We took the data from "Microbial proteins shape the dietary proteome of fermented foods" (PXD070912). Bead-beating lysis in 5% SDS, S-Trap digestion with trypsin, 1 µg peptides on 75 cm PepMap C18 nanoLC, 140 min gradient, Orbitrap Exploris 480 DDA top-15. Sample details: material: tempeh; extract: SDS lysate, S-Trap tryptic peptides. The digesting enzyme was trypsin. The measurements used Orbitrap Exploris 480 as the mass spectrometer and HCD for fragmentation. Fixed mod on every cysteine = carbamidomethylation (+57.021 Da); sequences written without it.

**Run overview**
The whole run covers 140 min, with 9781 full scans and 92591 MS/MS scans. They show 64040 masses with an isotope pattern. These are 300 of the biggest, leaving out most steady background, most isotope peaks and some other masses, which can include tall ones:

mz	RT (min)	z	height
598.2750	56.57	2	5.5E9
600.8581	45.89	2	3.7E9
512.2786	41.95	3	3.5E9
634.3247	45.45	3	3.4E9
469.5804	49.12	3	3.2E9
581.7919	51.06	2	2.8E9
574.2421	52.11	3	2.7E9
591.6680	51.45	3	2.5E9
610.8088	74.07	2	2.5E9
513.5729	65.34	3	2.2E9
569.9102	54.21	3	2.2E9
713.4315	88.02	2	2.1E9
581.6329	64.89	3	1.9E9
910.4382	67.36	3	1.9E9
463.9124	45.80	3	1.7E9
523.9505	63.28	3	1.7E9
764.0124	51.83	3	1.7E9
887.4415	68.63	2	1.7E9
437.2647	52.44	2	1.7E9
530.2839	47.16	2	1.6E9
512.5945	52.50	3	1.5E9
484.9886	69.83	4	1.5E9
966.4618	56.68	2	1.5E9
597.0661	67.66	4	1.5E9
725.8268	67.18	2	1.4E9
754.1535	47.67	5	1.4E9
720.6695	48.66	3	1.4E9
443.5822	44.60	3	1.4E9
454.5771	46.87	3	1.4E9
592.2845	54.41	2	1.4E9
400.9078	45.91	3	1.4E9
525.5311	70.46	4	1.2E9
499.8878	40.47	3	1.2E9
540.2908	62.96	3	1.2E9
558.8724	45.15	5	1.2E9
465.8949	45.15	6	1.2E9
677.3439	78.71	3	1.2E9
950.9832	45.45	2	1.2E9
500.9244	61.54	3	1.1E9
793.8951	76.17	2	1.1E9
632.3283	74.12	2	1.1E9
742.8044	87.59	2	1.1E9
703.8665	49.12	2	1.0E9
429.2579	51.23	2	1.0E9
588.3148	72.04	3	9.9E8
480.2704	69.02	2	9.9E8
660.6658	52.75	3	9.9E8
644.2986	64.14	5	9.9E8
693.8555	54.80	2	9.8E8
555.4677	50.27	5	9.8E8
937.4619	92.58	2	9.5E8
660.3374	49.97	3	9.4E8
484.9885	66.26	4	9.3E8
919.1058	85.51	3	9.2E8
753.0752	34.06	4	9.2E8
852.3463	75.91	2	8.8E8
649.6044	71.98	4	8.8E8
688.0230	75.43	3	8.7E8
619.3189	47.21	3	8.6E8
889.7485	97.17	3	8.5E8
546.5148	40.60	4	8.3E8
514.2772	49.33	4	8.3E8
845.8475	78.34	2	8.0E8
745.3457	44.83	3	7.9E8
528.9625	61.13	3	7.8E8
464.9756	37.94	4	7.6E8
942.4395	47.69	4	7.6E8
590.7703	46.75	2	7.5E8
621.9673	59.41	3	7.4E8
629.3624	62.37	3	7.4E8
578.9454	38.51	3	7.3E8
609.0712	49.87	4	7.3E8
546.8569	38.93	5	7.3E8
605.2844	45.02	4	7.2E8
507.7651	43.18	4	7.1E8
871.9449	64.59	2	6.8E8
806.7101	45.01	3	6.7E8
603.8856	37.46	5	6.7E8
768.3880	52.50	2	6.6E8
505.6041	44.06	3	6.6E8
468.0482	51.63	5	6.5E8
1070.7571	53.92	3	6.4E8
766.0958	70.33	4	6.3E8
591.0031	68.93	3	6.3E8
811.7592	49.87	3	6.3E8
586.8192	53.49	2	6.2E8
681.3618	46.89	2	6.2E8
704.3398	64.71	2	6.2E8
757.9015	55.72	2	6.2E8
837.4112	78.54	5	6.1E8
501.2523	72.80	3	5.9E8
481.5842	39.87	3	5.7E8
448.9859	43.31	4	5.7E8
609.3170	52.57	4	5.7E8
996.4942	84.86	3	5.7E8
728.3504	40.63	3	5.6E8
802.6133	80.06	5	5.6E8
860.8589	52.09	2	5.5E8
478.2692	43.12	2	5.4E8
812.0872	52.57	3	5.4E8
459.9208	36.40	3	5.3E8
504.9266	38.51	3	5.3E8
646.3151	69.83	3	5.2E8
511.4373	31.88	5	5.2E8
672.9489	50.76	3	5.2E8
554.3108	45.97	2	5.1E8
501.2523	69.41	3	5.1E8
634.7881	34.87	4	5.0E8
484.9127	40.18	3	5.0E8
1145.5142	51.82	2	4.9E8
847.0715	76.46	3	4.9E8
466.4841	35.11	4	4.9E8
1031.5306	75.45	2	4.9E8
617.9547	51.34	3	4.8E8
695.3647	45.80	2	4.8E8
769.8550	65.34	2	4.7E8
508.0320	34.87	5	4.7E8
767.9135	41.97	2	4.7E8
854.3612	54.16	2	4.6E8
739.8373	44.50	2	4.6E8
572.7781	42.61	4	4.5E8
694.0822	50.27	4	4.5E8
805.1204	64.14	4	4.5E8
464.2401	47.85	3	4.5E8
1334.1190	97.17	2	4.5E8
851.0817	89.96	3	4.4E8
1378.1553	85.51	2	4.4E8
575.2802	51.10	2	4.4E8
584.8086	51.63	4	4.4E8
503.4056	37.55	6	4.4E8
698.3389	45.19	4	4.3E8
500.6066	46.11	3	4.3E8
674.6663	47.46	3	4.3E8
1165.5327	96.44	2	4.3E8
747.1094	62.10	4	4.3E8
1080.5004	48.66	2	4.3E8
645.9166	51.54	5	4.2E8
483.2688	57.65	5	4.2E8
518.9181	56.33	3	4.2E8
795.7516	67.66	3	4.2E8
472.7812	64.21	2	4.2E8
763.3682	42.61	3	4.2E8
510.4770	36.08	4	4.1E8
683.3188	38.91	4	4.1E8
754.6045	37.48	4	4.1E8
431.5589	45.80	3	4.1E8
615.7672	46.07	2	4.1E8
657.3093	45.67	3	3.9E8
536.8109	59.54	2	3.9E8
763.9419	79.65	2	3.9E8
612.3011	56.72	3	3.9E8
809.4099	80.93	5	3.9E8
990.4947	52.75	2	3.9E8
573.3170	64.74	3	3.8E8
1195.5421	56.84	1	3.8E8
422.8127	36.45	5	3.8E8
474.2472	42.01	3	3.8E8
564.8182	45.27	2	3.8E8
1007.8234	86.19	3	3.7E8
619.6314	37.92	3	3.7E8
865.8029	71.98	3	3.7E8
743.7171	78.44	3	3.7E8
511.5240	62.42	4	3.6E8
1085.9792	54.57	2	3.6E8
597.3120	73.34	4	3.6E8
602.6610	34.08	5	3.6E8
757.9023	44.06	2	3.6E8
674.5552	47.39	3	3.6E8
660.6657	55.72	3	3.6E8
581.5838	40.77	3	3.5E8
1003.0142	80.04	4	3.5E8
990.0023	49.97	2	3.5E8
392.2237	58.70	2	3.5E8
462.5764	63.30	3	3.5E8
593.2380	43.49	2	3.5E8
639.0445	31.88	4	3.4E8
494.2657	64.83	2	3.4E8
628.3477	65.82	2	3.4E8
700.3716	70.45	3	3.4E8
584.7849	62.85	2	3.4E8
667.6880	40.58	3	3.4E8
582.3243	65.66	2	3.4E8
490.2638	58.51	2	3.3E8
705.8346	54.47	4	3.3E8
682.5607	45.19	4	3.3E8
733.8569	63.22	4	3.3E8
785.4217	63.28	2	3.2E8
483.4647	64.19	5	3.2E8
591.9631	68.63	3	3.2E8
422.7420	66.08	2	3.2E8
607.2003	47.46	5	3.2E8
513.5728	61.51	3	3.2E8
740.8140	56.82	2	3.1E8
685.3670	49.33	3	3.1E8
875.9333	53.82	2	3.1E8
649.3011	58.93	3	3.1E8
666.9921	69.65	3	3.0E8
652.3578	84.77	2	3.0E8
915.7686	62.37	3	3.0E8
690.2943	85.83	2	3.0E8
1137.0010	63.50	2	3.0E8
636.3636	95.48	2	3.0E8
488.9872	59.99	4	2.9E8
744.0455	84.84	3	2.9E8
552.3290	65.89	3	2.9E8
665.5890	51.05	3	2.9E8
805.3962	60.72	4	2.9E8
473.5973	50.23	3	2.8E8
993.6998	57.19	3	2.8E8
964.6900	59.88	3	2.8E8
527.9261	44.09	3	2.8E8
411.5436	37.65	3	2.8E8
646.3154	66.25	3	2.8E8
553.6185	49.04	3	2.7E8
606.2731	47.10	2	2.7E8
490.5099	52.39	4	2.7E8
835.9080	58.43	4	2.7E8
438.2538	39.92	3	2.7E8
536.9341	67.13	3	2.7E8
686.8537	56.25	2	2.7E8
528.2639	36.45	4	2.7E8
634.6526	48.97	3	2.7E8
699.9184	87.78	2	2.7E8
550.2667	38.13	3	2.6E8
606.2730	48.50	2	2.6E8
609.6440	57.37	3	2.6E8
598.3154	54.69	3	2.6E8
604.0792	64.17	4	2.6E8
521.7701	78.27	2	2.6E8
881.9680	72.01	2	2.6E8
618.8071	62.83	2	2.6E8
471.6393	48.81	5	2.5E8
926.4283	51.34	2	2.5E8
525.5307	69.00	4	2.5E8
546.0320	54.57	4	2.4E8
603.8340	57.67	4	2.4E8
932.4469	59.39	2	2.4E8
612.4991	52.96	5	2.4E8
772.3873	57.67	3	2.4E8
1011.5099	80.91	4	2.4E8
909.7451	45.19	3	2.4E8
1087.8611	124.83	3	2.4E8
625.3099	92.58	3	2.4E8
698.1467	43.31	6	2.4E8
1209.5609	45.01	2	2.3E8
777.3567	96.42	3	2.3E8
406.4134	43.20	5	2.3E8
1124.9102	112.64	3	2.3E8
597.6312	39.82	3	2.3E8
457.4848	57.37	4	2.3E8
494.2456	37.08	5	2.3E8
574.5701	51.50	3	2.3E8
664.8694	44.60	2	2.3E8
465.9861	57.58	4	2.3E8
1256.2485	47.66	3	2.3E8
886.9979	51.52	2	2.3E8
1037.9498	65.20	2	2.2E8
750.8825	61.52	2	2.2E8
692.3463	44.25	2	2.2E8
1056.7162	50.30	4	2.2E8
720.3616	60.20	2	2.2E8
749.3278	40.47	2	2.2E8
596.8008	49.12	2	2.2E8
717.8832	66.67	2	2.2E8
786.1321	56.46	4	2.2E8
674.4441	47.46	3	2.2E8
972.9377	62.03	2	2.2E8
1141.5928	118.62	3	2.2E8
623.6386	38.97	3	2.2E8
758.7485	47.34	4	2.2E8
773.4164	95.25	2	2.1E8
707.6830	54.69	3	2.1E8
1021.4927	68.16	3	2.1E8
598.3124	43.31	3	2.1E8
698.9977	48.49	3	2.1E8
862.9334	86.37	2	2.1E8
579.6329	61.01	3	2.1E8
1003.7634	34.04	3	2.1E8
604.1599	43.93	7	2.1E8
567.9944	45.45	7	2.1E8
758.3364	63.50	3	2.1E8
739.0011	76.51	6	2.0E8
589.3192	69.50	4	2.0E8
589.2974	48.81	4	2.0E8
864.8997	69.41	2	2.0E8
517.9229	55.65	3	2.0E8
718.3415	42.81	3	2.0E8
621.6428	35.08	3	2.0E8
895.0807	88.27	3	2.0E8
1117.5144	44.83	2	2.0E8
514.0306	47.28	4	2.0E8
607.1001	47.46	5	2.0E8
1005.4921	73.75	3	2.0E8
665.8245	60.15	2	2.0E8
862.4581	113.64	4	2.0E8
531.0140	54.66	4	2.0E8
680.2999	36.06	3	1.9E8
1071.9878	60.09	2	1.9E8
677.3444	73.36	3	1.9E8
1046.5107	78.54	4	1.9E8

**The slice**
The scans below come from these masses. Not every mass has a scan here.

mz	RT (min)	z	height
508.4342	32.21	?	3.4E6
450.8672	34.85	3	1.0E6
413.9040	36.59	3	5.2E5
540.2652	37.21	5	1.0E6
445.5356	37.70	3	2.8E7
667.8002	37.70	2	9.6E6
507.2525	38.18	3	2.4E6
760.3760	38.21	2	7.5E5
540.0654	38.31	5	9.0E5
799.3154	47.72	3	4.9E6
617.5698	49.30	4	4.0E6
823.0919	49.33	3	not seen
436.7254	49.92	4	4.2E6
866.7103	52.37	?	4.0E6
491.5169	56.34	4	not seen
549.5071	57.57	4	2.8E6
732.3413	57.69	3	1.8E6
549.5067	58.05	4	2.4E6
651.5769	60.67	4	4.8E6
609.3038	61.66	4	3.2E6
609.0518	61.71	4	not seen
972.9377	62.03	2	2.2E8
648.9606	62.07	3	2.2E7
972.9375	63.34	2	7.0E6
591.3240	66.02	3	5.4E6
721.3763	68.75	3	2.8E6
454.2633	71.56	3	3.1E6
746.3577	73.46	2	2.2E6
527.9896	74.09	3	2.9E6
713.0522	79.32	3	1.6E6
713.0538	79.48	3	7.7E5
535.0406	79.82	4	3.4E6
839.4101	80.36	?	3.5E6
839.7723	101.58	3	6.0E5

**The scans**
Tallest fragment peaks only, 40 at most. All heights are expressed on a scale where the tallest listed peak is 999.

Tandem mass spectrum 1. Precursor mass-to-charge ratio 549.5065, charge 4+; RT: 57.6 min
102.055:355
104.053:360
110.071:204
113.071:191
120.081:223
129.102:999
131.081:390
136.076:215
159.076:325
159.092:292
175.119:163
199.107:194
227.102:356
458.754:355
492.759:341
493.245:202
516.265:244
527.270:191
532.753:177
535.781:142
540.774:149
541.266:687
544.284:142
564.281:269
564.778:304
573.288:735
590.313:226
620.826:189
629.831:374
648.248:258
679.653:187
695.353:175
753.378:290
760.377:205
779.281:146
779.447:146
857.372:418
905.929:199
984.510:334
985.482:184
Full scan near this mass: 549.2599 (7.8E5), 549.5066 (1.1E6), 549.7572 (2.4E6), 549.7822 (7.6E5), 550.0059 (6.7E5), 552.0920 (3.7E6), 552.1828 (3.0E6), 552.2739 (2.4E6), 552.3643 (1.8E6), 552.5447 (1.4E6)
Plausible peptides:
- GTPEYEEMINN[Deamidated]HEKAYLR (confidence 85%)
- GTPEYEEMIN[Deamidated]NHEKAYLR (confidence 15%)
Same sequence; the site is what is uncertain.
Fragment annotation for the first candidate:
102.055 → E immonium
104.053 → M immonium
110.071 → H immonium
131.081 → a2+
136.076 → Y immonium
159.076 → b2+
175.119 → y1+
199.107 → int(TP)
227.102 → int(PE)
458.754 → y7++
516.265 → y8++
564.281 → y9-H2O++
564.778 → y9-NH3++
573.288 → y9++
620.826 → y10-H2O++
629.831 → y10++
648.248 → int(PEYEE)
679.653 → y16+++
695.353 → y11++
779.447 → y6+
905.929 → y14++

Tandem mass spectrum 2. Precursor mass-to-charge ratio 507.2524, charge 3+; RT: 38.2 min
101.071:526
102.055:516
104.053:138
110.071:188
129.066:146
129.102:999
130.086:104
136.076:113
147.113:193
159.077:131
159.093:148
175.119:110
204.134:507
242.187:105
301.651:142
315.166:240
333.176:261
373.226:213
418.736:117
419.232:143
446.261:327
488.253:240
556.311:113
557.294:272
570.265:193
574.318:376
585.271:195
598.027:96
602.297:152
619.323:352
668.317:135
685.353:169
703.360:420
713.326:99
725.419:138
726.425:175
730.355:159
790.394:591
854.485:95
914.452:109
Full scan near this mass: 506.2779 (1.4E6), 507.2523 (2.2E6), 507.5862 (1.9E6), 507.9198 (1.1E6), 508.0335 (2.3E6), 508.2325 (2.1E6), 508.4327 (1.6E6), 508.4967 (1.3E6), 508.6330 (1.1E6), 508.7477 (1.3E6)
Plausible peptides:
- KIMDNQSEQLEGK (confidence 99%)
Fragment annotation:
101.071 → Q immonium
102.055 → E immonium
104.053 → M immonium
129.102 → y1-H2O+
130.086 → y1-NH3+
147.113 → y1+
204.134 → y2+
242.187 → b2+
301.651 → b5++
315.166 → y3-H2O+
333.176 → y3+
373.226 → b3+
446.261 → y4+
488.253 → b4+
556.311 → y5-H2O+
557.294 → y5-NH3+
574.318 → y5+
585.271 → b5-NH3+
602.297 → b5+
685.353 → y6-H2O+
703.360 → y6+
713.326 → b6-NH3+
730.355 → b6+
790.394 → y7+

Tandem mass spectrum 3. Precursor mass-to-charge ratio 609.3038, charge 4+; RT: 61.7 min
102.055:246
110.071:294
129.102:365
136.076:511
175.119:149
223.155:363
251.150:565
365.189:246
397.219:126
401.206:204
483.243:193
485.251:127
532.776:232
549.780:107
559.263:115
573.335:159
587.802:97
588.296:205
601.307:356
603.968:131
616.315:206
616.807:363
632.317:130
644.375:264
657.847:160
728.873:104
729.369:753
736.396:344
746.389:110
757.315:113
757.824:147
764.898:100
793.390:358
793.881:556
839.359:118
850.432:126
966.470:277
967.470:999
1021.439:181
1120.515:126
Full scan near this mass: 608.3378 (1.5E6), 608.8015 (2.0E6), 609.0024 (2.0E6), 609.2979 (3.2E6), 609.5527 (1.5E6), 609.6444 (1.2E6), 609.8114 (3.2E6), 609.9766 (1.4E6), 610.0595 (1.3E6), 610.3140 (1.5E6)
Plausible peptides:
- RIECPSYDVIHVGN[Deamidated]GYEIRR (confidence 95%)
Fragment annotation:
102.055 → E immonium
110.071 → H immonium
136.076 → Y immonium
175.119 → y1+
397.219 → y6++
401.206 → y10+++
483.243 → y8++
532.776 → y9++
559.263 → b4+
601.307 → y10++
657.847 → y11++
764.898 → y13++
1021.439 → b8+
1120.515 → b9+

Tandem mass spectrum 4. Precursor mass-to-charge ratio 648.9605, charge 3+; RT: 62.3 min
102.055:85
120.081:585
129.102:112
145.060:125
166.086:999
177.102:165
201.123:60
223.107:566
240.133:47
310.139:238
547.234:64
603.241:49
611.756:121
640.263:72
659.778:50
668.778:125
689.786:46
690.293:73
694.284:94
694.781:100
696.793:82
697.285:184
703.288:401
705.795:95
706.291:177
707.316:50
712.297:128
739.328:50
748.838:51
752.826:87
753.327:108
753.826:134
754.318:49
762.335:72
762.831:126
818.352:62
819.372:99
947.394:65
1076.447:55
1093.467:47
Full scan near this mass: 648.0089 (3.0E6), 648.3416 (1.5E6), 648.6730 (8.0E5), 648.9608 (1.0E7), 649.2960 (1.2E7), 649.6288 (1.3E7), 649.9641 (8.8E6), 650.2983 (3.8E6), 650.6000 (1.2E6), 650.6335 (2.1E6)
Plausible peptides:
- QGQHQQQEEEGGSVLSGF (confidence 99%)
Fragment annotation:
102.055 → E immonium
120.081 → F immonium
145.060 → int(GS)
166.086 → y1+
201.123 → int(LS)
223.107 → y2+
310.139 → y3+
547.234 → b9++
603.241 → b10-NH3++
611.756 → b10++
640.263 → b11++
659.778 → b12-H2O++
668.778 → b12++
690.293 → b6-NH3+
703.288 → b13-H2O++
707.316 → b6+
712.297 → b13++
752.826 → b14-H2O++
753.327 → b14-H2O++ iso1
753.826 → b14-H2O++ iso2
818.352 → b7-NH3+
947.394 → b8-NH3+
1076.447 → b9-NH3+
1093.467 → b9+

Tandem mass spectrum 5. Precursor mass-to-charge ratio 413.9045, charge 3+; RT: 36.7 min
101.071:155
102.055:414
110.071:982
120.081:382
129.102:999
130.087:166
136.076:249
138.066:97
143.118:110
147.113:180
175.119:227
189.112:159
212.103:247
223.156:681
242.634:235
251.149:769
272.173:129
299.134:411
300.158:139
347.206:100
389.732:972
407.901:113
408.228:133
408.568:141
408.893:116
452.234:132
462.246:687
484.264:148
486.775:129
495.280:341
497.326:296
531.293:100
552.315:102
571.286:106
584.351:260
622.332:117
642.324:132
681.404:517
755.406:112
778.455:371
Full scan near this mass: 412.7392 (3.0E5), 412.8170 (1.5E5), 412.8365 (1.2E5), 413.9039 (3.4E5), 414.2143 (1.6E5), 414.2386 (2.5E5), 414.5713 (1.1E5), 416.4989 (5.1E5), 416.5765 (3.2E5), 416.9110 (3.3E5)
Plausible peptides:
- HLPNPPSPKPR (confidence 99%)
Fragment annotation:
110.071 → H immonium
175.119 → y1+
212.103 → int(PN)
223.156 → a2+
251.149 → b2+
272.173 → y2+
389.732 → y7++
407.901 → parent-H2O+++
408.228 → parent-NH3+++
462.246 → b4+
495.280 → y9++
584.351 → y5+
681.404 → y6+
778.455 → y7+

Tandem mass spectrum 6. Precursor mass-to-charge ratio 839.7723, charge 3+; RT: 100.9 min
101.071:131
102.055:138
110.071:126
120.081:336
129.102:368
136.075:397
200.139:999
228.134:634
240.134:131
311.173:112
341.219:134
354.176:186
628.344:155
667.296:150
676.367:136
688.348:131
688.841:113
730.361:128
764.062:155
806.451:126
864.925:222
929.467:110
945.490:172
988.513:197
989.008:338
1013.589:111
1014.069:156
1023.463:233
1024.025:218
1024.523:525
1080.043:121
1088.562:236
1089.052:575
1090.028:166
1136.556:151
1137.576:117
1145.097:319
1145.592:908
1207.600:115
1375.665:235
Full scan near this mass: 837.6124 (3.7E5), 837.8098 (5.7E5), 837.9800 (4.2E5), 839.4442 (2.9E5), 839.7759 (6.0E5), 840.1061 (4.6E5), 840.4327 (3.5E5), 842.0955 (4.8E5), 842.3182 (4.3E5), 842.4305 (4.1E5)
Plausible peptides:
- NILEASYDTKFEEINKVLFSR at M+1 (confidence 45%)
- AVIFSSAIPGGAAPAAIEQVQCFGR (confidence 15%)
Another sequence also explains some of the peaks.
Fragment annotation for the first candidate:
102.055 → E immonium
120.081 → F immonium
136.075 → Y immonium
200.139 → a2+
228.134 → b2+
341.219 → b3+
988.513 → y16++
989.008 → b17-H2O++
1024.025 → y17++
1024.523 → y17++ iso1
1080.043 → y18-NH3++
1088.562 → y18++
1136.556 → y19-NH3++
1145.097 → y19++
1145.592 → y19++ iso1

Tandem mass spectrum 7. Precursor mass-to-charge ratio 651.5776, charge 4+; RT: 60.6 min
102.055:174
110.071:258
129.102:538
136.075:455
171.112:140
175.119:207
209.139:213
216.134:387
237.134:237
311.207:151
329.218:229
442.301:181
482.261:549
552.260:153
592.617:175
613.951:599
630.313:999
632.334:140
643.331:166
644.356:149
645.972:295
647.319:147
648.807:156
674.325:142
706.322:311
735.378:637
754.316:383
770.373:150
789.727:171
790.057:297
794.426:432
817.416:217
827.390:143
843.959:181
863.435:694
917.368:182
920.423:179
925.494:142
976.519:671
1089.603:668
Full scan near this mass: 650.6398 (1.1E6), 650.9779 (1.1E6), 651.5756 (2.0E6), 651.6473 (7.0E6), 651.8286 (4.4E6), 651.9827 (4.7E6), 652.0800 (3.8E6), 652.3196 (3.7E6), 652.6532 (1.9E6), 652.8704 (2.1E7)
Plausible peptides:
- HVADMAEYVGQKTKEVGQDIQTR (confidence 90%)
Fragment annotation:
102.055 → E immonium
110.071 → H immonium
136.075 → Y immonium
175.119 → y1+
209.139 → a2+
237.134 → b2+
632.334 → y5+
647.319 → parent-NH3++++
754.316 → b7+
789.727 → y21+++
790.057 → y21+++ iso1
794.426 → y14++
817.416 → y7+
843.959 → y15++
925.494 → y16++

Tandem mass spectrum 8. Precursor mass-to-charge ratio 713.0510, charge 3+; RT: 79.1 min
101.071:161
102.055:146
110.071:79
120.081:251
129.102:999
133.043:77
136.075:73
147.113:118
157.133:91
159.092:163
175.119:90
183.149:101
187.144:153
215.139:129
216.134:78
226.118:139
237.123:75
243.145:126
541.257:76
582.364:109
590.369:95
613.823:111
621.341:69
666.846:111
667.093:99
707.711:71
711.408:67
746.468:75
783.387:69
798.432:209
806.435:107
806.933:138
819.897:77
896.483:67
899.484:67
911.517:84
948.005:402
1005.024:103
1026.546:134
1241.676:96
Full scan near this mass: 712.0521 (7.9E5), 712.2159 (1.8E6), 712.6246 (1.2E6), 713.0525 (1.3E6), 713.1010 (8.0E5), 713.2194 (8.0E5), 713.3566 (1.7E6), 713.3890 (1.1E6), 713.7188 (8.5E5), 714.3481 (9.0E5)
Plausible peptides:
- KNPWWAISKDISEGPPAIK (confidence 99%)
Fragment annotation:
102.055 → E immonium
129.102 → y1-H2O+
147.113 → y1+
159.092 → W immonium
216.134 → int(SK)
226.118 → b2-NH3+
243.145 → b2+
541.257 → int(PWWA)
582.364 → y6+
613.823 → b10++
621.341 → y12++
711.408 → y7+
783.387 → b6+
798.432 → y8+
806.435 → y15++
806.933 → y15++ iso1
896.483 → b7+
899.484 → y16++
911.517 → y9+
948.005 → y17++
1005.024 → y18++
1026.546 → y10+
1241.676 → y12+

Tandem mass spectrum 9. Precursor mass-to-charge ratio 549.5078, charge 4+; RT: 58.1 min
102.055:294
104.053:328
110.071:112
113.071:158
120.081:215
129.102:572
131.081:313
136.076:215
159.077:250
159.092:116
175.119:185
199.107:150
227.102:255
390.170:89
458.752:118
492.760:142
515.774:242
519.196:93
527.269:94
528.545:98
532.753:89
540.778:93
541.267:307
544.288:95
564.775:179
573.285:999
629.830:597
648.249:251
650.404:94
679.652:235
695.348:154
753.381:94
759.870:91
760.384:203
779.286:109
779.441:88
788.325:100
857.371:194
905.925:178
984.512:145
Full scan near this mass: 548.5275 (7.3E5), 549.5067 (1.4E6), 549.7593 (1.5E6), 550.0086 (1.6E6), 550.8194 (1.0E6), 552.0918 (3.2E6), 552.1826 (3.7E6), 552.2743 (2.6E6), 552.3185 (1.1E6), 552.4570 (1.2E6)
The same precursor as scan 1 and at about the same time. A modification may sit on another residue here, which would move the fragments between the two sites. The peaks in common include scan 1's y1+, y6+, y7++, y9++, y10++, y11++, y14++ and y16+++.
Plausible peptides:
- GTPEYEEMIN[Deamidated]NHEKAYLR (confidence 90%)
- GTPEYEEMINN[Deamidated]HEKAYLR (confidence 5%)
Same sequence; the site is what is uncertain.
Fragment annotation for the first candidate:
102.055 → E immonium
104.053 → M immonium
110.071 → H immonium
131.081 → a2+
136.076 → Y immonium
159.077 → b2+
175.119 → y1+
199.107 → int(TP)
227.102 → int(PE)
458.752 → y7++
515.774 → y8++
564.775 → y9-NH3++
573.285 → y9++
629.830 → y10++
648.249 → int(PEYEE)
650.404 → y5+
679.652 → y16+++
695.348 → y11++
759.870 → y12++
779.286 → int(PEYEEM)
779.441 → y6+
905.925 → y14++

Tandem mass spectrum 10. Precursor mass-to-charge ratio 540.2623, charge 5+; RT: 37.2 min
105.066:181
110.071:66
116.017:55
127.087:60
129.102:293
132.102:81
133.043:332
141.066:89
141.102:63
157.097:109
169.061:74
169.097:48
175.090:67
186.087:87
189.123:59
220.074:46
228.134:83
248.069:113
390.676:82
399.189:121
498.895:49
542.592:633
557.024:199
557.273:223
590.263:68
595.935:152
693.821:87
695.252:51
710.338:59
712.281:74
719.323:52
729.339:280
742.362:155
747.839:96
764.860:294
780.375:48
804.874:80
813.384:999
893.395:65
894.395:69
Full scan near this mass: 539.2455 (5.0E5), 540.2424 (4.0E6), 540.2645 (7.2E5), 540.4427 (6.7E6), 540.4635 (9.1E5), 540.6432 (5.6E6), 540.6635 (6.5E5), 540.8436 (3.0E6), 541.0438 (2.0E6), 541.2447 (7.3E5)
Plausible peptides:
- GVAMNPVEHPHGGGN[Deamidated]HQHIGHASTVR (confidence 30%)
- GVAMNPVEHPHGGGNHQ[Deamidated]HIGHASTVR (confidence 10%)
Same sequence; the site is what is uncertain.
Fragment annotation for the first candidate:
110.071 → H immonium
129.102 → a2+
157.097 → b2+
228.134 → b3+
719.323 → b15-H2O++
742.362 → y21+++
780.375 → y22+++

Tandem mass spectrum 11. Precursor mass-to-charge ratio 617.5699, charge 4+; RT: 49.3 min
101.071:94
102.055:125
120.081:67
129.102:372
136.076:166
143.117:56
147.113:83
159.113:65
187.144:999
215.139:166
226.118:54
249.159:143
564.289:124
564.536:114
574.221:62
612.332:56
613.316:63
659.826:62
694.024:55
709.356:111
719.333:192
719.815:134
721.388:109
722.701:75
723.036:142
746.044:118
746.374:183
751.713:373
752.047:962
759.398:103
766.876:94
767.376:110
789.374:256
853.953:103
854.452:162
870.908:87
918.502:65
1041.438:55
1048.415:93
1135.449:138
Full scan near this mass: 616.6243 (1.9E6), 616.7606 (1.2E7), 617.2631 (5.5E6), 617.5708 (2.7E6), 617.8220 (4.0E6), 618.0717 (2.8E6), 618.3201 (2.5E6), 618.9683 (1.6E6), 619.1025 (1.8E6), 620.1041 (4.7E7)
Plausible peptides:
- TISSEDKPFNLRSRDPIYSNK (confidence 90%)
Fragment annotation:
102.055 → E immonium
120.081 → F immonium
129.102 → y1-H2O+
136.076 → Y immonium
147.113 → y1+
187.144 → a2+
215.139 → b2+
612.332 → y15+++
613.316 → parent-NH3++++
721.388 → y6+
722.701 → y18+++
723.036 → y18+++ iso1
751.713 → y19+++
752.047 → y19+++ iso1
853.953 → y14++
854.452 → y14++ iso1

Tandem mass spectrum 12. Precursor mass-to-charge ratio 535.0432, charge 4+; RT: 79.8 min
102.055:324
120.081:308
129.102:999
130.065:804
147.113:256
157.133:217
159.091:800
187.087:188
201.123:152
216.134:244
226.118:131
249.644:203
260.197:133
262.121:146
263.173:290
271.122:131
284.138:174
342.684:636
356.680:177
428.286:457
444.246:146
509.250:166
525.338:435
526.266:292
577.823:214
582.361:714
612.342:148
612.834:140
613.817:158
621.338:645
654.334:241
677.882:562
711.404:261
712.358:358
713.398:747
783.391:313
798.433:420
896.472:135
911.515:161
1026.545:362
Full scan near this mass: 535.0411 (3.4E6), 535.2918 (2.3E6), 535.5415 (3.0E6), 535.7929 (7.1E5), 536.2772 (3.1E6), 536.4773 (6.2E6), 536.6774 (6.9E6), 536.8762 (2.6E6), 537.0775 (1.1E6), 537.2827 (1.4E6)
The same neutral mass as scan 8, in a different charge state. Recurring here: that scan's b10++, y1+, y6+, y7+, y8+, y9+, y10+ and y12++.
Plausible peptides:
- KNPWWAISKDISEGPPAIK (confidence 99%)
Fragment annotation:
102.055 → E immonium
129.102 → y1-H2O+
147.113 → y1+
159.091 → W immonium
201.123 → int(IS)
216.134 → int(SK)
226.118 → b2-NH3+
260.197 → y2+
263.173 → y5++
284.138 → int(PW)
356.680 → b5++
428.286 → y4+
444.246 → int(ISKD)
509.250 → b4-NH3+
525.338 → y5+
577.823 → y11++
582.361 → y6+
613.817 → b10++
621.338 → y12++
654.334 → int(PWWAI)
677.882 → y13++
711.404 → y7+
712.358 → b5+
713.398 → y14++
783.391 → b6+
798.433 → y8+
896.472 → b7+
911.515 → y9+
1026.545 → y10+

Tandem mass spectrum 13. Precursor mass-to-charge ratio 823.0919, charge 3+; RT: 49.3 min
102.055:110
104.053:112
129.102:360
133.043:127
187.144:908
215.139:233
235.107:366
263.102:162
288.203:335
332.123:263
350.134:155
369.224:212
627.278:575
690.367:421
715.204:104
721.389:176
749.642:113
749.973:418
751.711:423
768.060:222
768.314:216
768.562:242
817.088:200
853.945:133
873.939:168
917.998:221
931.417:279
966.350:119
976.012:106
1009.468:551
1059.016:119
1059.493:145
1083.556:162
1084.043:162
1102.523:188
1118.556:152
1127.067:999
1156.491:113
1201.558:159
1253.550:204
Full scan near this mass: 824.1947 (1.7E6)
The same neutral mass as scan 11, in a different charge state and at about the same time. The peaks in common include that scan's b2+, y6+, y14++ and y19+++.
Plausible peptides:
- TISSEDKPFNLRSRDPIYSNK (confidence 90%)
Fragment annotation:
102.055 → E immonium
129.102 → y1-H2O+
187.144 → a2+
215.139 → b2+
721.389 → y6+
751.711 → y19+++
817.088 → parent-H2O+++
853.945 → y14++
873.939 → b15++
917.998 → y15++
1083.556 → y18++
1118.556 → y19-NH3++
1127.067 → y19++

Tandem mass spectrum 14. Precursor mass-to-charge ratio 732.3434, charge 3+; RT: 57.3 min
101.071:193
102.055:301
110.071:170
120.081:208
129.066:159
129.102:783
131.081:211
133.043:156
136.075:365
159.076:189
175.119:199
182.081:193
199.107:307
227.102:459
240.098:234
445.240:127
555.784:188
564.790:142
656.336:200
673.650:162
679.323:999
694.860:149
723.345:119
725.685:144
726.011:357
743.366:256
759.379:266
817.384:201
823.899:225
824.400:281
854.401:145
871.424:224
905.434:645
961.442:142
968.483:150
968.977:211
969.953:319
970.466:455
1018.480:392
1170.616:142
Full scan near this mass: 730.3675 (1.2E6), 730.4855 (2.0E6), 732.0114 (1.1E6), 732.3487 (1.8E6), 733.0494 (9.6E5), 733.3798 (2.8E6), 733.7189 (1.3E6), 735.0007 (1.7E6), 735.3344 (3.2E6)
Plausible peptides:
- GTPEYEEMINNHEKAYLR at M+1 (confidence 90%)
Fragment annotation:
102.055 → E immonium
110.071 → H immonium
131.081 → a2+
136.075 → Y immonium
159.076 → b2+
175.119 → y1+
679.323 → y16+++
694.860 → y11++
726.011 → parent-H2O+++
759.379 → y12++
823.899 → y13++
824.400 → y13++ iso1
905.434 → y14++
961.442 → y15-NH3++
969.953 → y15++
1018.480 → y16++

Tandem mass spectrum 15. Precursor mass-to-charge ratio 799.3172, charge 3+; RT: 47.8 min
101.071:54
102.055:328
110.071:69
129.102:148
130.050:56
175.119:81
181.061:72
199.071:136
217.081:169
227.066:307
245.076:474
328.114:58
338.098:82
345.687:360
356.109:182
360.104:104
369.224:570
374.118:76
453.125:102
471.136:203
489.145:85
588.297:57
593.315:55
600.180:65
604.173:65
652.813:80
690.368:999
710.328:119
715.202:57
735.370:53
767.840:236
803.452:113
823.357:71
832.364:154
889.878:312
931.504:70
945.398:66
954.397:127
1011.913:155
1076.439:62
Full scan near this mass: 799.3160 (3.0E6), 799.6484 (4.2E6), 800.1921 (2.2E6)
Plausible peptides:
- EDEDEDEDDEDEQIPSHPPR (confidence 99%)
Fragment annotation:
101.071 → Q immonium
102.055 → a1+
110.071 → H immonium
175.119 → y1+
217.081 → a2+
227.066 → b2-H2O+
245.076 → b2+
345.687 → y6++
356.109 → b3-H2O+
360.104 → int(DED)
369.224 → y3+
374.118 → b3+
471.136 → b4-H2O+
489.145 → b4+
588.297 → y10++
593.315 → y5+
600.180 → b5-H2O+
652.813 → y11++
690.368 → y6+
710.328 → y12++
715.202 → b6-H2O+
767.840 → y13++
803.452 → y7+
823.357 → y14-H2O++
832.364 → y14++
889.878 → y15++
931.504 → y8+
945.398 → y16-H2O++
954.397 → y16++
1011.913 → y17++
1076.439 → y18++

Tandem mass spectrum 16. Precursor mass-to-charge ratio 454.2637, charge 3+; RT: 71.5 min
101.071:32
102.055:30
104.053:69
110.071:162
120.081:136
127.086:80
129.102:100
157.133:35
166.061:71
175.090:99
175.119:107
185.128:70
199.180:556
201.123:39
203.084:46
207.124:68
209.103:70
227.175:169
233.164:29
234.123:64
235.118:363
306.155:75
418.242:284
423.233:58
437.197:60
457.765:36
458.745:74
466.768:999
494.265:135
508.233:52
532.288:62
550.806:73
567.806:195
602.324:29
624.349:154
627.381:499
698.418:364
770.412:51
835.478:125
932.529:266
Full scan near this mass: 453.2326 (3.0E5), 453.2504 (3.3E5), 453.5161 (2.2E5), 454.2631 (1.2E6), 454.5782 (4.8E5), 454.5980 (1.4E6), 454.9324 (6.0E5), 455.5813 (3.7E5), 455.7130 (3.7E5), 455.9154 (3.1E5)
Plausible peptides:
- LLAMPHAPLLER (confidence 99%)
Fragment annotation:
102.055 → E immonium
104.053 → M immonium
110.071 → H immonium
157.133 → int(LA-CO)
175.090 → int(AM-CO)
175.119 → y1+
185.128 → int(LA)
199.180 → a2+
203.084 → int(AM)
207.124 → int(PH-CO)
209.103 → int(HA)
227.175 → b2+
235.118 → int(PH)
306.155 → int(PHA)
418.242 → y7++
437.197 → int(AMPH)
457.765 → y8-H2O++
466.768 → y8++
532.288 → y9++
567.806 → y10++
624.349 → y11++
627.381 → y5+
698.418 → y6+
835.478 → y7+
932.529 → y8+

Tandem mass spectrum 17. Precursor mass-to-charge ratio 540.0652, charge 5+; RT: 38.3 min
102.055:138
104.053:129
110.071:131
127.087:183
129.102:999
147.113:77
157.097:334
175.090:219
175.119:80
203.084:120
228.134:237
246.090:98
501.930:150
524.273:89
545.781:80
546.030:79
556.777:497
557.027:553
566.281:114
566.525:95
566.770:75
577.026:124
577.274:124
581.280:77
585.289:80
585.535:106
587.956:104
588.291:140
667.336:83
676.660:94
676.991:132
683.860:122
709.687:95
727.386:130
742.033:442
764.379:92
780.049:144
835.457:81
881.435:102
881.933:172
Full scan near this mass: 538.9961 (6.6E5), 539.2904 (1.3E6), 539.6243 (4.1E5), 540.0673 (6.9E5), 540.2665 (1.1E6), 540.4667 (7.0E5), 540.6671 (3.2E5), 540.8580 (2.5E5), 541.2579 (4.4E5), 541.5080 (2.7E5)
Plausible peptides:
- GVAMNPVEHPHGGGNHQHIGHASTVR (confidence 90%)
Fragment annotation:
102.055 → E immonium
104.053 → M immonium
110.071 → H immonium
129.102 → a2+
157.097 → b2+
175.090 → int(AM-CO)
175.119 → y1+
203.084 → int(AM)
228.134 → b3+
246.090 → int(MN)
587.956 → y17+++
588.291 → y17+++ iso1
676.660 → y19+++
676.991 → y19+++ iso1
709.687 → y20+++
727.386 → y7+
742.033 → y21+++
764.379 → y15++
780.049 → y22+++
881.435 → y17++
881.933 → y17++ iso1

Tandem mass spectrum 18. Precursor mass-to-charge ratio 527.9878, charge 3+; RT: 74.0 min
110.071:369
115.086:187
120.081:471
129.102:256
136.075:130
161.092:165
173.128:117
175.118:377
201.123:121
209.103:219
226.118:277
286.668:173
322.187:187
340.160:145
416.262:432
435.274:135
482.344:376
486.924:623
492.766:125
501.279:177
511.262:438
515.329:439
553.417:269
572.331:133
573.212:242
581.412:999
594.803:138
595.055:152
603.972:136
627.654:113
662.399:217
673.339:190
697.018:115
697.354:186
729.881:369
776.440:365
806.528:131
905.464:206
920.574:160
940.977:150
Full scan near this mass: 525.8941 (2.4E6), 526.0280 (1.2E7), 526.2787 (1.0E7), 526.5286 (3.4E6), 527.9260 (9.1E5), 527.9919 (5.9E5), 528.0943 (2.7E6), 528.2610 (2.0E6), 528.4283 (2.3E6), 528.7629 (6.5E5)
Plausible peptides:
- RVLIVPQNFVVAAR (confidence 99%)
Fragment annotation:
120.081 → b2-NH3++
175.118 → y1+
226.118 → int(PQ)
340.160 → int(PQN)
416.262 → y4+
482.344 → b4+
492.766 → y9-NH3++
501.279 → y9++
515.329 → y5+
553.417 → a5+
581.412 → b5+
662.399 → y6+
776.440 → y7+
806.528 → b7+
920.574 → b8+

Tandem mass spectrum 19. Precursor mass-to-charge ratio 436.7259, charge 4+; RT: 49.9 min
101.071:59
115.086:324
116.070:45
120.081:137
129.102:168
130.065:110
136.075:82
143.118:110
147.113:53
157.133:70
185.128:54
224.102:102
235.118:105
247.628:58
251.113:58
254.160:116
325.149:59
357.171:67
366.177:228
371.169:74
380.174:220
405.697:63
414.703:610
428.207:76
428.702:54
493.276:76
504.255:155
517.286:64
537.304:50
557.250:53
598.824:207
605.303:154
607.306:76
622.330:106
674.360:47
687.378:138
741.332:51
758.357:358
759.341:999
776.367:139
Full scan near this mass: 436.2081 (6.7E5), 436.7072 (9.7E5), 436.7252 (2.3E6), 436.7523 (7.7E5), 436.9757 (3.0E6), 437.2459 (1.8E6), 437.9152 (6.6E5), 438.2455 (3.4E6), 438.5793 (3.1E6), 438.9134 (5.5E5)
Plausible peptides: unidentified

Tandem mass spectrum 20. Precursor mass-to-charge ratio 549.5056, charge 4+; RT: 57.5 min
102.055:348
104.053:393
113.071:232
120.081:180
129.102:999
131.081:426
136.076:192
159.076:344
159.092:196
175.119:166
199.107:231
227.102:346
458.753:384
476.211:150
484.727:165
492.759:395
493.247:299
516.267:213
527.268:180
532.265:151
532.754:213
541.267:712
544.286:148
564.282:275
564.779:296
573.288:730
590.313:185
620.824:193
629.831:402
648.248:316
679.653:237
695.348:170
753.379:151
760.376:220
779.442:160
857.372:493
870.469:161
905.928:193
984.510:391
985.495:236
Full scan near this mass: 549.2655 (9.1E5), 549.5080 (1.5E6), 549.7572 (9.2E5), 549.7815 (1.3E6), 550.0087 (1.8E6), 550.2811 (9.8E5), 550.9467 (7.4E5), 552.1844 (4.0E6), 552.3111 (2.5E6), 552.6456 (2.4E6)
Same precursor as scan 1 and at about the same time. The peaks in common include scan 1's y6+, y7++, y8++, y9++, y10++, y11++, y14++ and y16+++.
Plausible peptides:
- GTPEYEEMINN[Deamidated]HEKAYLR (confidence 90%)
- GTPEYEEMIN[Deamidated]NHEKAYLR (confidence 10%)
Same sequence; the site is what is uncertain.
Fragment annotation for the first candidate:
102.055 → E immonium
104.053 → M immonium
131.081 → a2+
136.076 → Y immonium
159.076 → b2+
175.119 → y1+
199.107 → int(TP)
227.102 → int(PE)
458.753 → y7++
516.267 → y8++
564.282 → y9-H2O++
564.779 → y9-NH3++
573.288 → y9++
620.824 → y10-H2O++
629.831 → y10++
648.248 → int(PEYEE)
679.653 → y16+++
695.348 → y11++
779.442 → y6+
905.928 → y14++

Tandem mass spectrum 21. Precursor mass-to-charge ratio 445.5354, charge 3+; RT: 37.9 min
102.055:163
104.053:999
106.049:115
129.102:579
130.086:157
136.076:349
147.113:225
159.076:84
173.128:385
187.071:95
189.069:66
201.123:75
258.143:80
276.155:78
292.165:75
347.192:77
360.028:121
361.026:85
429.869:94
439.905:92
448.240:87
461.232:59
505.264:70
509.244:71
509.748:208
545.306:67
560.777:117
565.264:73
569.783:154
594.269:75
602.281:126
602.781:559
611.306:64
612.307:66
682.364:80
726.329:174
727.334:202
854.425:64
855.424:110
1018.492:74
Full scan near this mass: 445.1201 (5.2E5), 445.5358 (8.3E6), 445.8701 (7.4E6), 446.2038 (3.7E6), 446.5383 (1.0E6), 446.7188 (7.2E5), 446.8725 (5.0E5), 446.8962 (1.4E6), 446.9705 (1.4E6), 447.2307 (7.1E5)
Plausible peptides:
- MGEYKDYTAEK (confidence 99%)
Fragment annotation:
102.055 → E immonium
104.053 → M immonium
129.102 → y1-H2O+
130.086 → y1-NH3+
136.076 → Y immonium
147.113 → y1+
159.076 → int(GE-CO)
187.071 → int(GE)
189.069 → b2+
258.143 → y2-H2O+
276.155 → y2+
292.165 → int(YK)
347.192 → y3+
448.240 → y4+
509.244 → y8++
602.281 → y10++
611.306 → y5+
726.329 → y6+
854.425 → y7+

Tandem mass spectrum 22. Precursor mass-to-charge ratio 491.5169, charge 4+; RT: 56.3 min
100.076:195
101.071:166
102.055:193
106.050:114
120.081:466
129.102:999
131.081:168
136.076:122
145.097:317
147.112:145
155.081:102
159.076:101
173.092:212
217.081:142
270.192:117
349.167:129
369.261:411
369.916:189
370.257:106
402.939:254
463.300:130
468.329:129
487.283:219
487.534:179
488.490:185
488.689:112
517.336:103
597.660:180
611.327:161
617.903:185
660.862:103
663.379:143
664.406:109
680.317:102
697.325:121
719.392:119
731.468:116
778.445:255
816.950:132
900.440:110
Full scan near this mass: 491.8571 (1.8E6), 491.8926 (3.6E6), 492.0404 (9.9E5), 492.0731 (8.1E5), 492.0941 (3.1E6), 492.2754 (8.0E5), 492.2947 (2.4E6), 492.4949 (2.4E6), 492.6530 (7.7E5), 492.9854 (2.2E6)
Plausible peptides:
- ATSAGLKDQEAINFLEKK (confidence 90%)
Fragment annotation:
101.071 → Q immonium
102.055 → E immonium
120.081 → F immonium
129.102 → y1-H2O+
145.097 → a2+
147.112 → y1+
155.081 → b2-H2O+
173.092 → b2+
517.336 → y4+
597.660 → y16+++
664.406 → y5+
778.445 → y6+
816.950 → y14++

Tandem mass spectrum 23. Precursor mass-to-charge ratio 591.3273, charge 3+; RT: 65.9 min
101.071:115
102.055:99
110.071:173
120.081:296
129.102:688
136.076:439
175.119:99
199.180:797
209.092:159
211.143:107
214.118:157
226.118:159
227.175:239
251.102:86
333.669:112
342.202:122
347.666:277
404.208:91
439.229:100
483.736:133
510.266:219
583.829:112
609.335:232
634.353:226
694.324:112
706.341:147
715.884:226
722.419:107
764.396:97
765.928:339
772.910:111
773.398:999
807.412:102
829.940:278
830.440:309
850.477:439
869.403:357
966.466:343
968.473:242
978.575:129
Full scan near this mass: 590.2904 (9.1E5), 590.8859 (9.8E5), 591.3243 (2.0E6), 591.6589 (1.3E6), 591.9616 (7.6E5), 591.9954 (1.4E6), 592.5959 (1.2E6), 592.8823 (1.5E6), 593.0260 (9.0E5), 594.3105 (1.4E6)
Plausible peptides:
- LLDYTSTKGAIVAYTR (confidence 90%)
Fragment annotation:
136.076 → Y immonium
175.119 → y1+
199.180 → a2+
227.175 → b2+
342.202 → b3+
439.229 → y3+
510.266 → y4+
583.829 → y11++
609.335 → y5+
634.353 → y12++
715.884 → y13++
722.419 → y6+
764.396 → y14-H2O++
773.398 → y14++
829.940 → y15++
830.440 → y15++ iso1
850.477 → y8+
978.575 → y9+

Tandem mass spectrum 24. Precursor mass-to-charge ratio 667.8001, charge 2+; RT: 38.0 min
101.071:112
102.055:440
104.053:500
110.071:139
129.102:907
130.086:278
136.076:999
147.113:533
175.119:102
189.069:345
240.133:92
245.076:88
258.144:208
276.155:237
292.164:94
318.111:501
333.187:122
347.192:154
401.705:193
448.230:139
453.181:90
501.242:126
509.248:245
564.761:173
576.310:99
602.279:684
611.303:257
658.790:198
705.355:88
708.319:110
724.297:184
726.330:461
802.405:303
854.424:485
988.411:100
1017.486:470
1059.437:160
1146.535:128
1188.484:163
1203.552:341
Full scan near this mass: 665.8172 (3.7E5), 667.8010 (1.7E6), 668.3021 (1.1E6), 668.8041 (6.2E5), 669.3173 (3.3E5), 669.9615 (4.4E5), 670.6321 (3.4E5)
The same neutral mass as scan 21, in a different charge state and at about the same time. Recurring here: that scan's y1+, y2+, y3+, y5+, y6+, y7+, y8++ and y10++.
Plausible peptides:
- MGEYKDYTAEK (confidence 99%)
Fragment annotation:
102.055 → E immonium
104.053 → M immonium
129.102 → y1-H2O+
130.086 → y1-NH3+
136.076 → Y immonium
147.113 → y1+
189.069 → b2+
258.144 → y2-H2O+
276.155 → y2+
292.164 → int(YK)
318.111 → b3+
347.192 → y3+
509.248 → y8++
564.761 → y9-H2O++
602.279 → y10++
611.303 → y5+
658.790 → parent-H2O++
708.319 → y6-H2O+
724.297 → b6+
726.330 → y6+
854.424 → y7+
988.411 → b8+
1017.486 → y8+
1059.437 → b9+
1146.535 → y9+
1188.484 → b10+
1203.552 → y10+

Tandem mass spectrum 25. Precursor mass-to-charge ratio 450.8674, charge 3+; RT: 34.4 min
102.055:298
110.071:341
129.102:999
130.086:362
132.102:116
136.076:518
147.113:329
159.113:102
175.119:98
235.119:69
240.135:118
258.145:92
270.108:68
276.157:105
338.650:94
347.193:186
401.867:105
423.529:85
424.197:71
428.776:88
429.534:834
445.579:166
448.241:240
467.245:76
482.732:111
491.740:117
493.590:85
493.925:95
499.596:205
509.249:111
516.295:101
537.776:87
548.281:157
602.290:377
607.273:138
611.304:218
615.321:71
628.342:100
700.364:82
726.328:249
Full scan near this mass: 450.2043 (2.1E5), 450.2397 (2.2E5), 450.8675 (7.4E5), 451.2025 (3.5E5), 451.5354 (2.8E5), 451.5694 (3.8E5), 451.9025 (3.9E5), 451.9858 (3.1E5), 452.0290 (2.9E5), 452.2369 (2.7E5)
Compared with scan 24, the neutral mass is about 15.99 Da heavier. Recurring here: that scan's y1+, y2+, y3+, y5+, y6+ and y8++.
Plausible peptides:
- M[Oxidation]GEYKDYTAEK (confidence 99%)
Fragment annotation:
102.055 → E immonium
129.102 → y1-H2O+
130.086 → y1-NH3+
136.076 → Y immonium
147.113 → y1+
258.145 → y2-H2O+
270.108 → b3-CH4SO+
276.157 → y2+
347.193 → y3+
429.534 → parent-CH4SO+++
448.241 → y4+
509.249 → y8++
611.304 → y5+
726.328 → y6+

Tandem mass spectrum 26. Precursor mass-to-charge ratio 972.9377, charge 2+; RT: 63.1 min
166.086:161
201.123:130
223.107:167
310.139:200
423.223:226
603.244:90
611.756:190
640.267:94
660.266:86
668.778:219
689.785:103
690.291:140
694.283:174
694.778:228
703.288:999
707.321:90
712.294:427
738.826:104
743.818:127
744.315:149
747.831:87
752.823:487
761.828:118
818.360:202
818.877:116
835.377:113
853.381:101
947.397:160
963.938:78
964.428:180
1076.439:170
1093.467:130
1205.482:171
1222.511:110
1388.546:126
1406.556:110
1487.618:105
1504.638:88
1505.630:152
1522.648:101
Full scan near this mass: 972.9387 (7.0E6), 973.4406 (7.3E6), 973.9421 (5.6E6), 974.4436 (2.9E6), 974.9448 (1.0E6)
Same neutral mass as scan 4, at another charge. The peaks in common include that scan's b9+, b10++, b11++, b12++, b13++, y1+, y2+ and y3+.
Plausible peptides:
- QGQHQQQEEEGGSVLSGF (confidence 99%)
Fragment annotation:
166.086 → y1+
201.123 → int(LS)
223.107 → y2+
310.139 → y3+
423.223 → y4+
603.244 → b10-NH3++
611.756 → b10++
640.267 → b11++
660.266 → b12-NH3++
668.778 → b12++
690.291 → b6-NH3+
703.288 → b13-H2O++
707.321 → b6+
712.294 → b13++
752.823 → b14-H2O++
761.828 → b14++
835.377 → b7+
947.397 → b8-NH3+
963.938 → parent-H2O++
964.428 → b8+
1076.439 → b9-NH3+
1093.467 → b9+
1205.482 → b10-NH3+
1222.511 → b10+
1406.556 → b13-NH3+
1504.638 → b14-H2O+
1505.630 → b14-NH3+
1522.648 → b14+

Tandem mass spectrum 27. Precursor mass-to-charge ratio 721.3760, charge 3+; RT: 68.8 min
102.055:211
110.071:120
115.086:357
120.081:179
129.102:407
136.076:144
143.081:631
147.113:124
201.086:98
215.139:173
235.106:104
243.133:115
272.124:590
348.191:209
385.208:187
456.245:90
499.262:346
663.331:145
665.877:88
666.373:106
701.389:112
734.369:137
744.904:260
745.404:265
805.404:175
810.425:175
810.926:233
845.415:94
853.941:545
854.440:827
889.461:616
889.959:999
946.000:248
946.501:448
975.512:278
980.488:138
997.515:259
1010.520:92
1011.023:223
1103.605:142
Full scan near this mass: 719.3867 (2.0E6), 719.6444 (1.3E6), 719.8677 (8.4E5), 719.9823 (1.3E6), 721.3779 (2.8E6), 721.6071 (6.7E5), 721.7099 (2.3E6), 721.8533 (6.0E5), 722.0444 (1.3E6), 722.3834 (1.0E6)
Plausible peptides:
- AAELASMSAGAVKGLAASAGETAK (confidence 99%)
Fragment annotation:
102.055 → E immonium
115.086 → a2+
129.102 → y1-H2O+
143.081 → b2+
147.113 → y1+
201.086 → int(AE)
215.139 → int(EL-CO)
243.133 → int(EL)
272.124 → b3+
385.208 → b4+
456.245 → b5+
663.331 → y7+
701.389 → y16++
734.369 → y8+
744.904 → y17++
745.404 → y17++ iso1
805.404 → y9+
810.425 → y18++
810.926 → y18++ iso1
853.941 → y19++
854.440 → y19++ iso1
889.461 → y20++
889.959 → y20++ iso1
946.000 → y21++
946.501 → y21++ iso1
975.512 → y11+
1010.520 → y22++
1103.605 → y12+

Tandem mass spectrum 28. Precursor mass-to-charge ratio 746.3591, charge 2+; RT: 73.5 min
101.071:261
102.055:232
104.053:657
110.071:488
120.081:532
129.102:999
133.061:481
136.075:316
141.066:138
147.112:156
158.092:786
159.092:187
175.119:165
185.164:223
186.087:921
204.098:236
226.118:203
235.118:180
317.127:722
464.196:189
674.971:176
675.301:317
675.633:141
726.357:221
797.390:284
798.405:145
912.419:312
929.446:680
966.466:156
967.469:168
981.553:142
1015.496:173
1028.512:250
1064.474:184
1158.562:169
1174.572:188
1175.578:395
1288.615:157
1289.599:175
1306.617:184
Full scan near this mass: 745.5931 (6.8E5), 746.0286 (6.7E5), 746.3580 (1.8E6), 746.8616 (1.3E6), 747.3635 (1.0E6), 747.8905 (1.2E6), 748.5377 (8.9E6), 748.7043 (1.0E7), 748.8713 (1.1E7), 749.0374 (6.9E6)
Plausible peptides:
- NAMFVPHYTLNAN (confidence 99%)
Fragment annotation:
104.053 → M immonium
110.071 → H immonium
120.081 → F immonium
133.061 → y1+
136.075 → Y immonium
158.092 → a2+
186.087 → b2+
204.098 → y2+
235.118 → int(PH)
317.127 → b3+
464.196 → b4+
726.357 → int(PHYTLN)
912.419 → y8-NH3+
929.446 → y8+
1028.512 → y9+
1158.562 → y10-NH3+
1174.572 → b10+
1175.578 → y10+
1288.615 → b11+
1289.599 → y11-NH3+
1306.617 → y11+

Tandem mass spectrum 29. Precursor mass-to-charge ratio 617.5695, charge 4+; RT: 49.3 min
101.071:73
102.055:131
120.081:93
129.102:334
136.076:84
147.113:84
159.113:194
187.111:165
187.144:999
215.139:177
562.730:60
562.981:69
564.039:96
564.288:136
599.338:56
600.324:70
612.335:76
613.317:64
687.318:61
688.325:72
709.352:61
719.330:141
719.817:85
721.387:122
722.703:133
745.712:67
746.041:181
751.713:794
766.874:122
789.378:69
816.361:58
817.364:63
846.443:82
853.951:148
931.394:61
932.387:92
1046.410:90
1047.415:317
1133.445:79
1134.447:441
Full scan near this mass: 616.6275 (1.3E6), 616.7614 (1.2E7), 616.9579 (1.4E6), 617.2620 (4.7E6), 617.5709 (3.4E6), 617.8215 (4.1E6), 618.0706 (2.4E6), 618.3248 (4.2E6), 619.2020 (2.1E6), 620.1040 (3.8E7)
The same precursor as scan 11 and at about the same time. Shared peaks include scan 11's b2+, y1+, y6+, y14++, y15+++, y18+++ and y19+++.
Plausible peptides:
- TISSEDKPFNLRSRDPIYSNK (confidence 90%)
Fragment annotation:
102.055 → E immonium
120.081 → F immonium
129.102 → y1-H2O+
136.076 → Y immonium
147.113 → y1+
187.144 → a2+
215.139 → b2+
564.039 → y19++++
564.288 → y19++++ iso1
612.335 → y15+++
613.317 → parent-NH3++++
721.387 → y6+
722.703 → y18+++
751.713 → y19+++
853.951 → y14++

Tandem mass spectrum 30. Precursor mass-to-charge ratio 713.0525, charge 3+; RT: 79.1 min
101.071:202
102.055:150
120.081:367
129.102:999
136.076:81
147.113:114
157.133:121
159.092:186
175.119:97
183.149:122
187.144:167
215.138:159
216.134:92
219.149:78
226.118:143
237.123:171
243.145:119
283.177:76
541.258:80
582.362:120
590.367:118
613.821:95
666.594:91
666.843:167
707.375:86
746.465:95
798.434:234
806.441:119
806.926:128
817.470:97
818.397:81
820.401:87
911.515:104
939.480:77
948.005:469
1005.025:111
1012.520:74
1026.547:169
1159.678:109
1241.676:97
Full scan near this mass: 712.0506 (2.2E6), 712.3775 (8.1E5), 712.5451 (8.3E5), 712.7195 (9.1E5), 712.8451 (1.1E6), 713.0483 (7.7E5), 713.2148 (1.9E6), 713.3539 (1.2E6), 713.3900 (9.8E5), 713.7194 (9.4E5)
Same precursor as scan 8 and at about the same time. Shared peaks include that scan's y6+, y8+, y9+, y10+, y12+, y15++, y17++ and y18++.
Plausible peptides:
- KNPWWAISKDISEGPPAIK (confidence 99%)
Fragment annotation:
102.055 → E immonium
129.102 → y1-H2O+
147.113 → y1+
159.092 → W immonium
226.118 → b2-NH3+
243.145 → b2+
541.258 → int(PWWA)
582.362 → y6+
613.821 → b10++
707.375 → parent-NH3+++
798.434 → y8+
806.441 → y15++
911.515 → y9+
939.480 → b17++
948.005 → y17++
1005.025 → y18++
1026.547 → y10+
1241.676 → y12+

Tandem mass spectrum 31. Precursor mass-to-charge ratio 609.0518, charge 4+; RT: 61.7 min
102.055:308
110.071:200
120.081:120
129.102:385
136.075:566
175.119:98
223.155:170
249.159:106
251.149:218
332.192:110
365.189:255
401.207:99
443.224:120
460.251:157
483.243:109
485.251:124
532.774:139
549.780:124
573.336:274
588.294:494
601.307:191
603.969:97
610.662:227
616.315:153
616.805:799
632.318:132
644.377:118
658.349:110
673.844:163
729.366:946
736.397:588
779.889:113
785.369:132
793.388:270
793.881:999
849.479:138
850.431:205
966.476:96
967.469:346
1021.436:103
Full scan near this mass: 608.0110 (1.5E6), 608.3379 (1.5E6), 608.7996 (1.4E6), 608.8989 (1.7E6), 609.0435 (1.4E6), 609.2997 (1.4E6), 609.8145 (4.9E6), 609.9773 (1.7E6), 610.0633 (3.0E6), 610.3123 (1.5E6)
Plausible peptides:
- RIECPSYDVIHVGNGYEIRR (confidence 40%)
Fragment annotation:
102.055 → E immonium
110.071 → H immonium
136.075 → Y immonium
175.119 → y1+
573.336 → y4+
736.397 → y5+
1021.436 → b8+

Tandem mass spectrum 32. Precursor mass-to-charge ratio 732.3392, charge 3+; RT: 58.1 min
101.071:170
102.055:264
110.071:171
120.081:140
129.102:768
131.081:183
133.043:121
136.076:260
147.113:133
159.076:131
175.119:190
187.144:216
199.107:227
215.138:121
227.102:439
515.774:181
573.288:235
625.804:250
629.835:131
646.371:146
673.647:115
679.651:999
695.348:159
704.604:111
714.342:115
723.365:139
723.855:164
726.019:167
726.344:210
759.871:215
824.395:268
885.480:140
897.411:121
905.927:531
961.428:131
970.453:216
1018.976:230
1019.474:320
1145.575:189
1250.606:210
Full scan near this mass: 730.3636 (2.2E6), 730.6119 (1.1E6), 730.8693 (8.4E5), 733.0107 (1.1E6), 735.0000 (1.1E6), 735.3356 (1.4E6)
The same neutral mass as scan 1, in a different charge state and at about the same time. A modification may sit on another residue here, which would move the fragments between the two sites. Shared peaks include scan 1's b2+, y1+, y9++, y10++, y11++, y14++ and y16+++.
Plausible peptides:
- GTPEYEEMIN[Deamidated]NHEKAYLR (confidence 90%)
- GTPEYEEMINN[Deamidated]HEKAYLR (confidence 10%)
Same sequence; the site is what is uncertain.
Fragment annotation for the first candidate:
102.055 → E immonium
110.071 → H immonium
131.081 → a2+
136.076 → Y immonium
159.076 → b2+
175.119 → y1+
199.107 → int(TP)
227.102 → int(PE)
515.774 → y8++
573.288 → y9++
629.835 → y10++
679.651 → y16+++
695.348 → y11++
726.344 → parent-H2O+++
759.871 → y12++
824.395 → y13++
897.411 → y14-NH3++
905.927 → y14++
961.428 → y15-H2O++
970.453 → y15++
1018.976 → y16++
1019.474 → y16++ iso1
1145.575 → y9+

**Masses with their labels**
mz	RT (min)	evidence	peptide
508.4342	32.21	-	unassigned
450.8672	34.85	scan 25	M[Oxidation]GEYKDYTAEK
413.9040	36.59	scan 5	HLPNPPSPKPR
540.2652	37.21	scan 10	GVAMNPVEHPHGGGN[Deamidated]HQHIGHASTVR (only a guess)
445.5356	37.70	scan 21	MGEYKDYTAEK
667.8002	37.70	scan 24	MGEYKDYTAEK
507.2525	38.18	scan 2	KIMDNQSEQLEGK
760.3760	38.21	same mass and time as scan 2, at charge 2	KIMDNQSEQLEGK
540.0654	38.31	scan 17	GVAMNPVEHPHGGGNHQHIGHASTVR
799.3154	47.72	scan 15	EDEDEDEDDEDEQIPSHPPR
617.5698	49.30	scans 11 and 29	TISSEDKPFNLRSRDPIYSNK
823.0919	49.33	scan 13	TISSEDKPFNLRSRDPIYSNK
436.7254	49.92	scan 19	unassigned
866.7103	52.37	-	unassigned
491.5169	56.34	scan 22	ATSAGLKDQEAINFLEKK
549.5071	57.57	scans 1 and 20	GTPEYEEMINN[Deamidated]HEKAYLR (site uncertain)
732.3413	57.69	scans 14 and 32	GTPEYEEMINNHEKAYLR at M+1
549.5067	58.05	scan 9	GTPEYEEMIN[Deamidated]NHEKAYLR (site uncertain)
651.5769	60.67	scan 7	HVADMAEYVGQKTKEVGQDIQTR
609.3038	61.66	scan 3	RIECPSYDVIHVGN[Deamidated]GYEIRR
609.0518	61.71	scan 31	RIECPSYDVIHVGNGYEIRR (only a guess)
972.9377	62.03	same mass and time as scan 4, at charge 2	QGQHQQQEEEGGSVLSGF
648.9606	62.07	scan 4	QGQHQQQEEEGGSVLSGF
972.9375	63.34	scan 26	QGQHQQQEEEGGSVLSGF
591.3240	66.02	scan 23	LLDYTSTKGAIVAYTR
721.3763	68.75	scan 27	AAELASMSAGAVKGLAASAGETAK
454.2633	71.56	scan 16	LLAMPHAPLLER
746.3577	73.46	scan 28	NAMFVPHYTLNAN
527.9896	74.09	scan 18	RVLIVPQNFVVAAR
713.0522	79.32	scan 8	KNPWWAISKDISEGPPAIK
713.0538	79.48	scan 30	KNPWWAISKDISEGPPAIK
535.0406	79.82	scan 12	KNPWWAISKDISEGPPAIK
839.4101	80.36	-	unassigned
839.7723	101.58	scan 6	NILEASYDTKFEEINKVLFSR at M+1 (only a guess)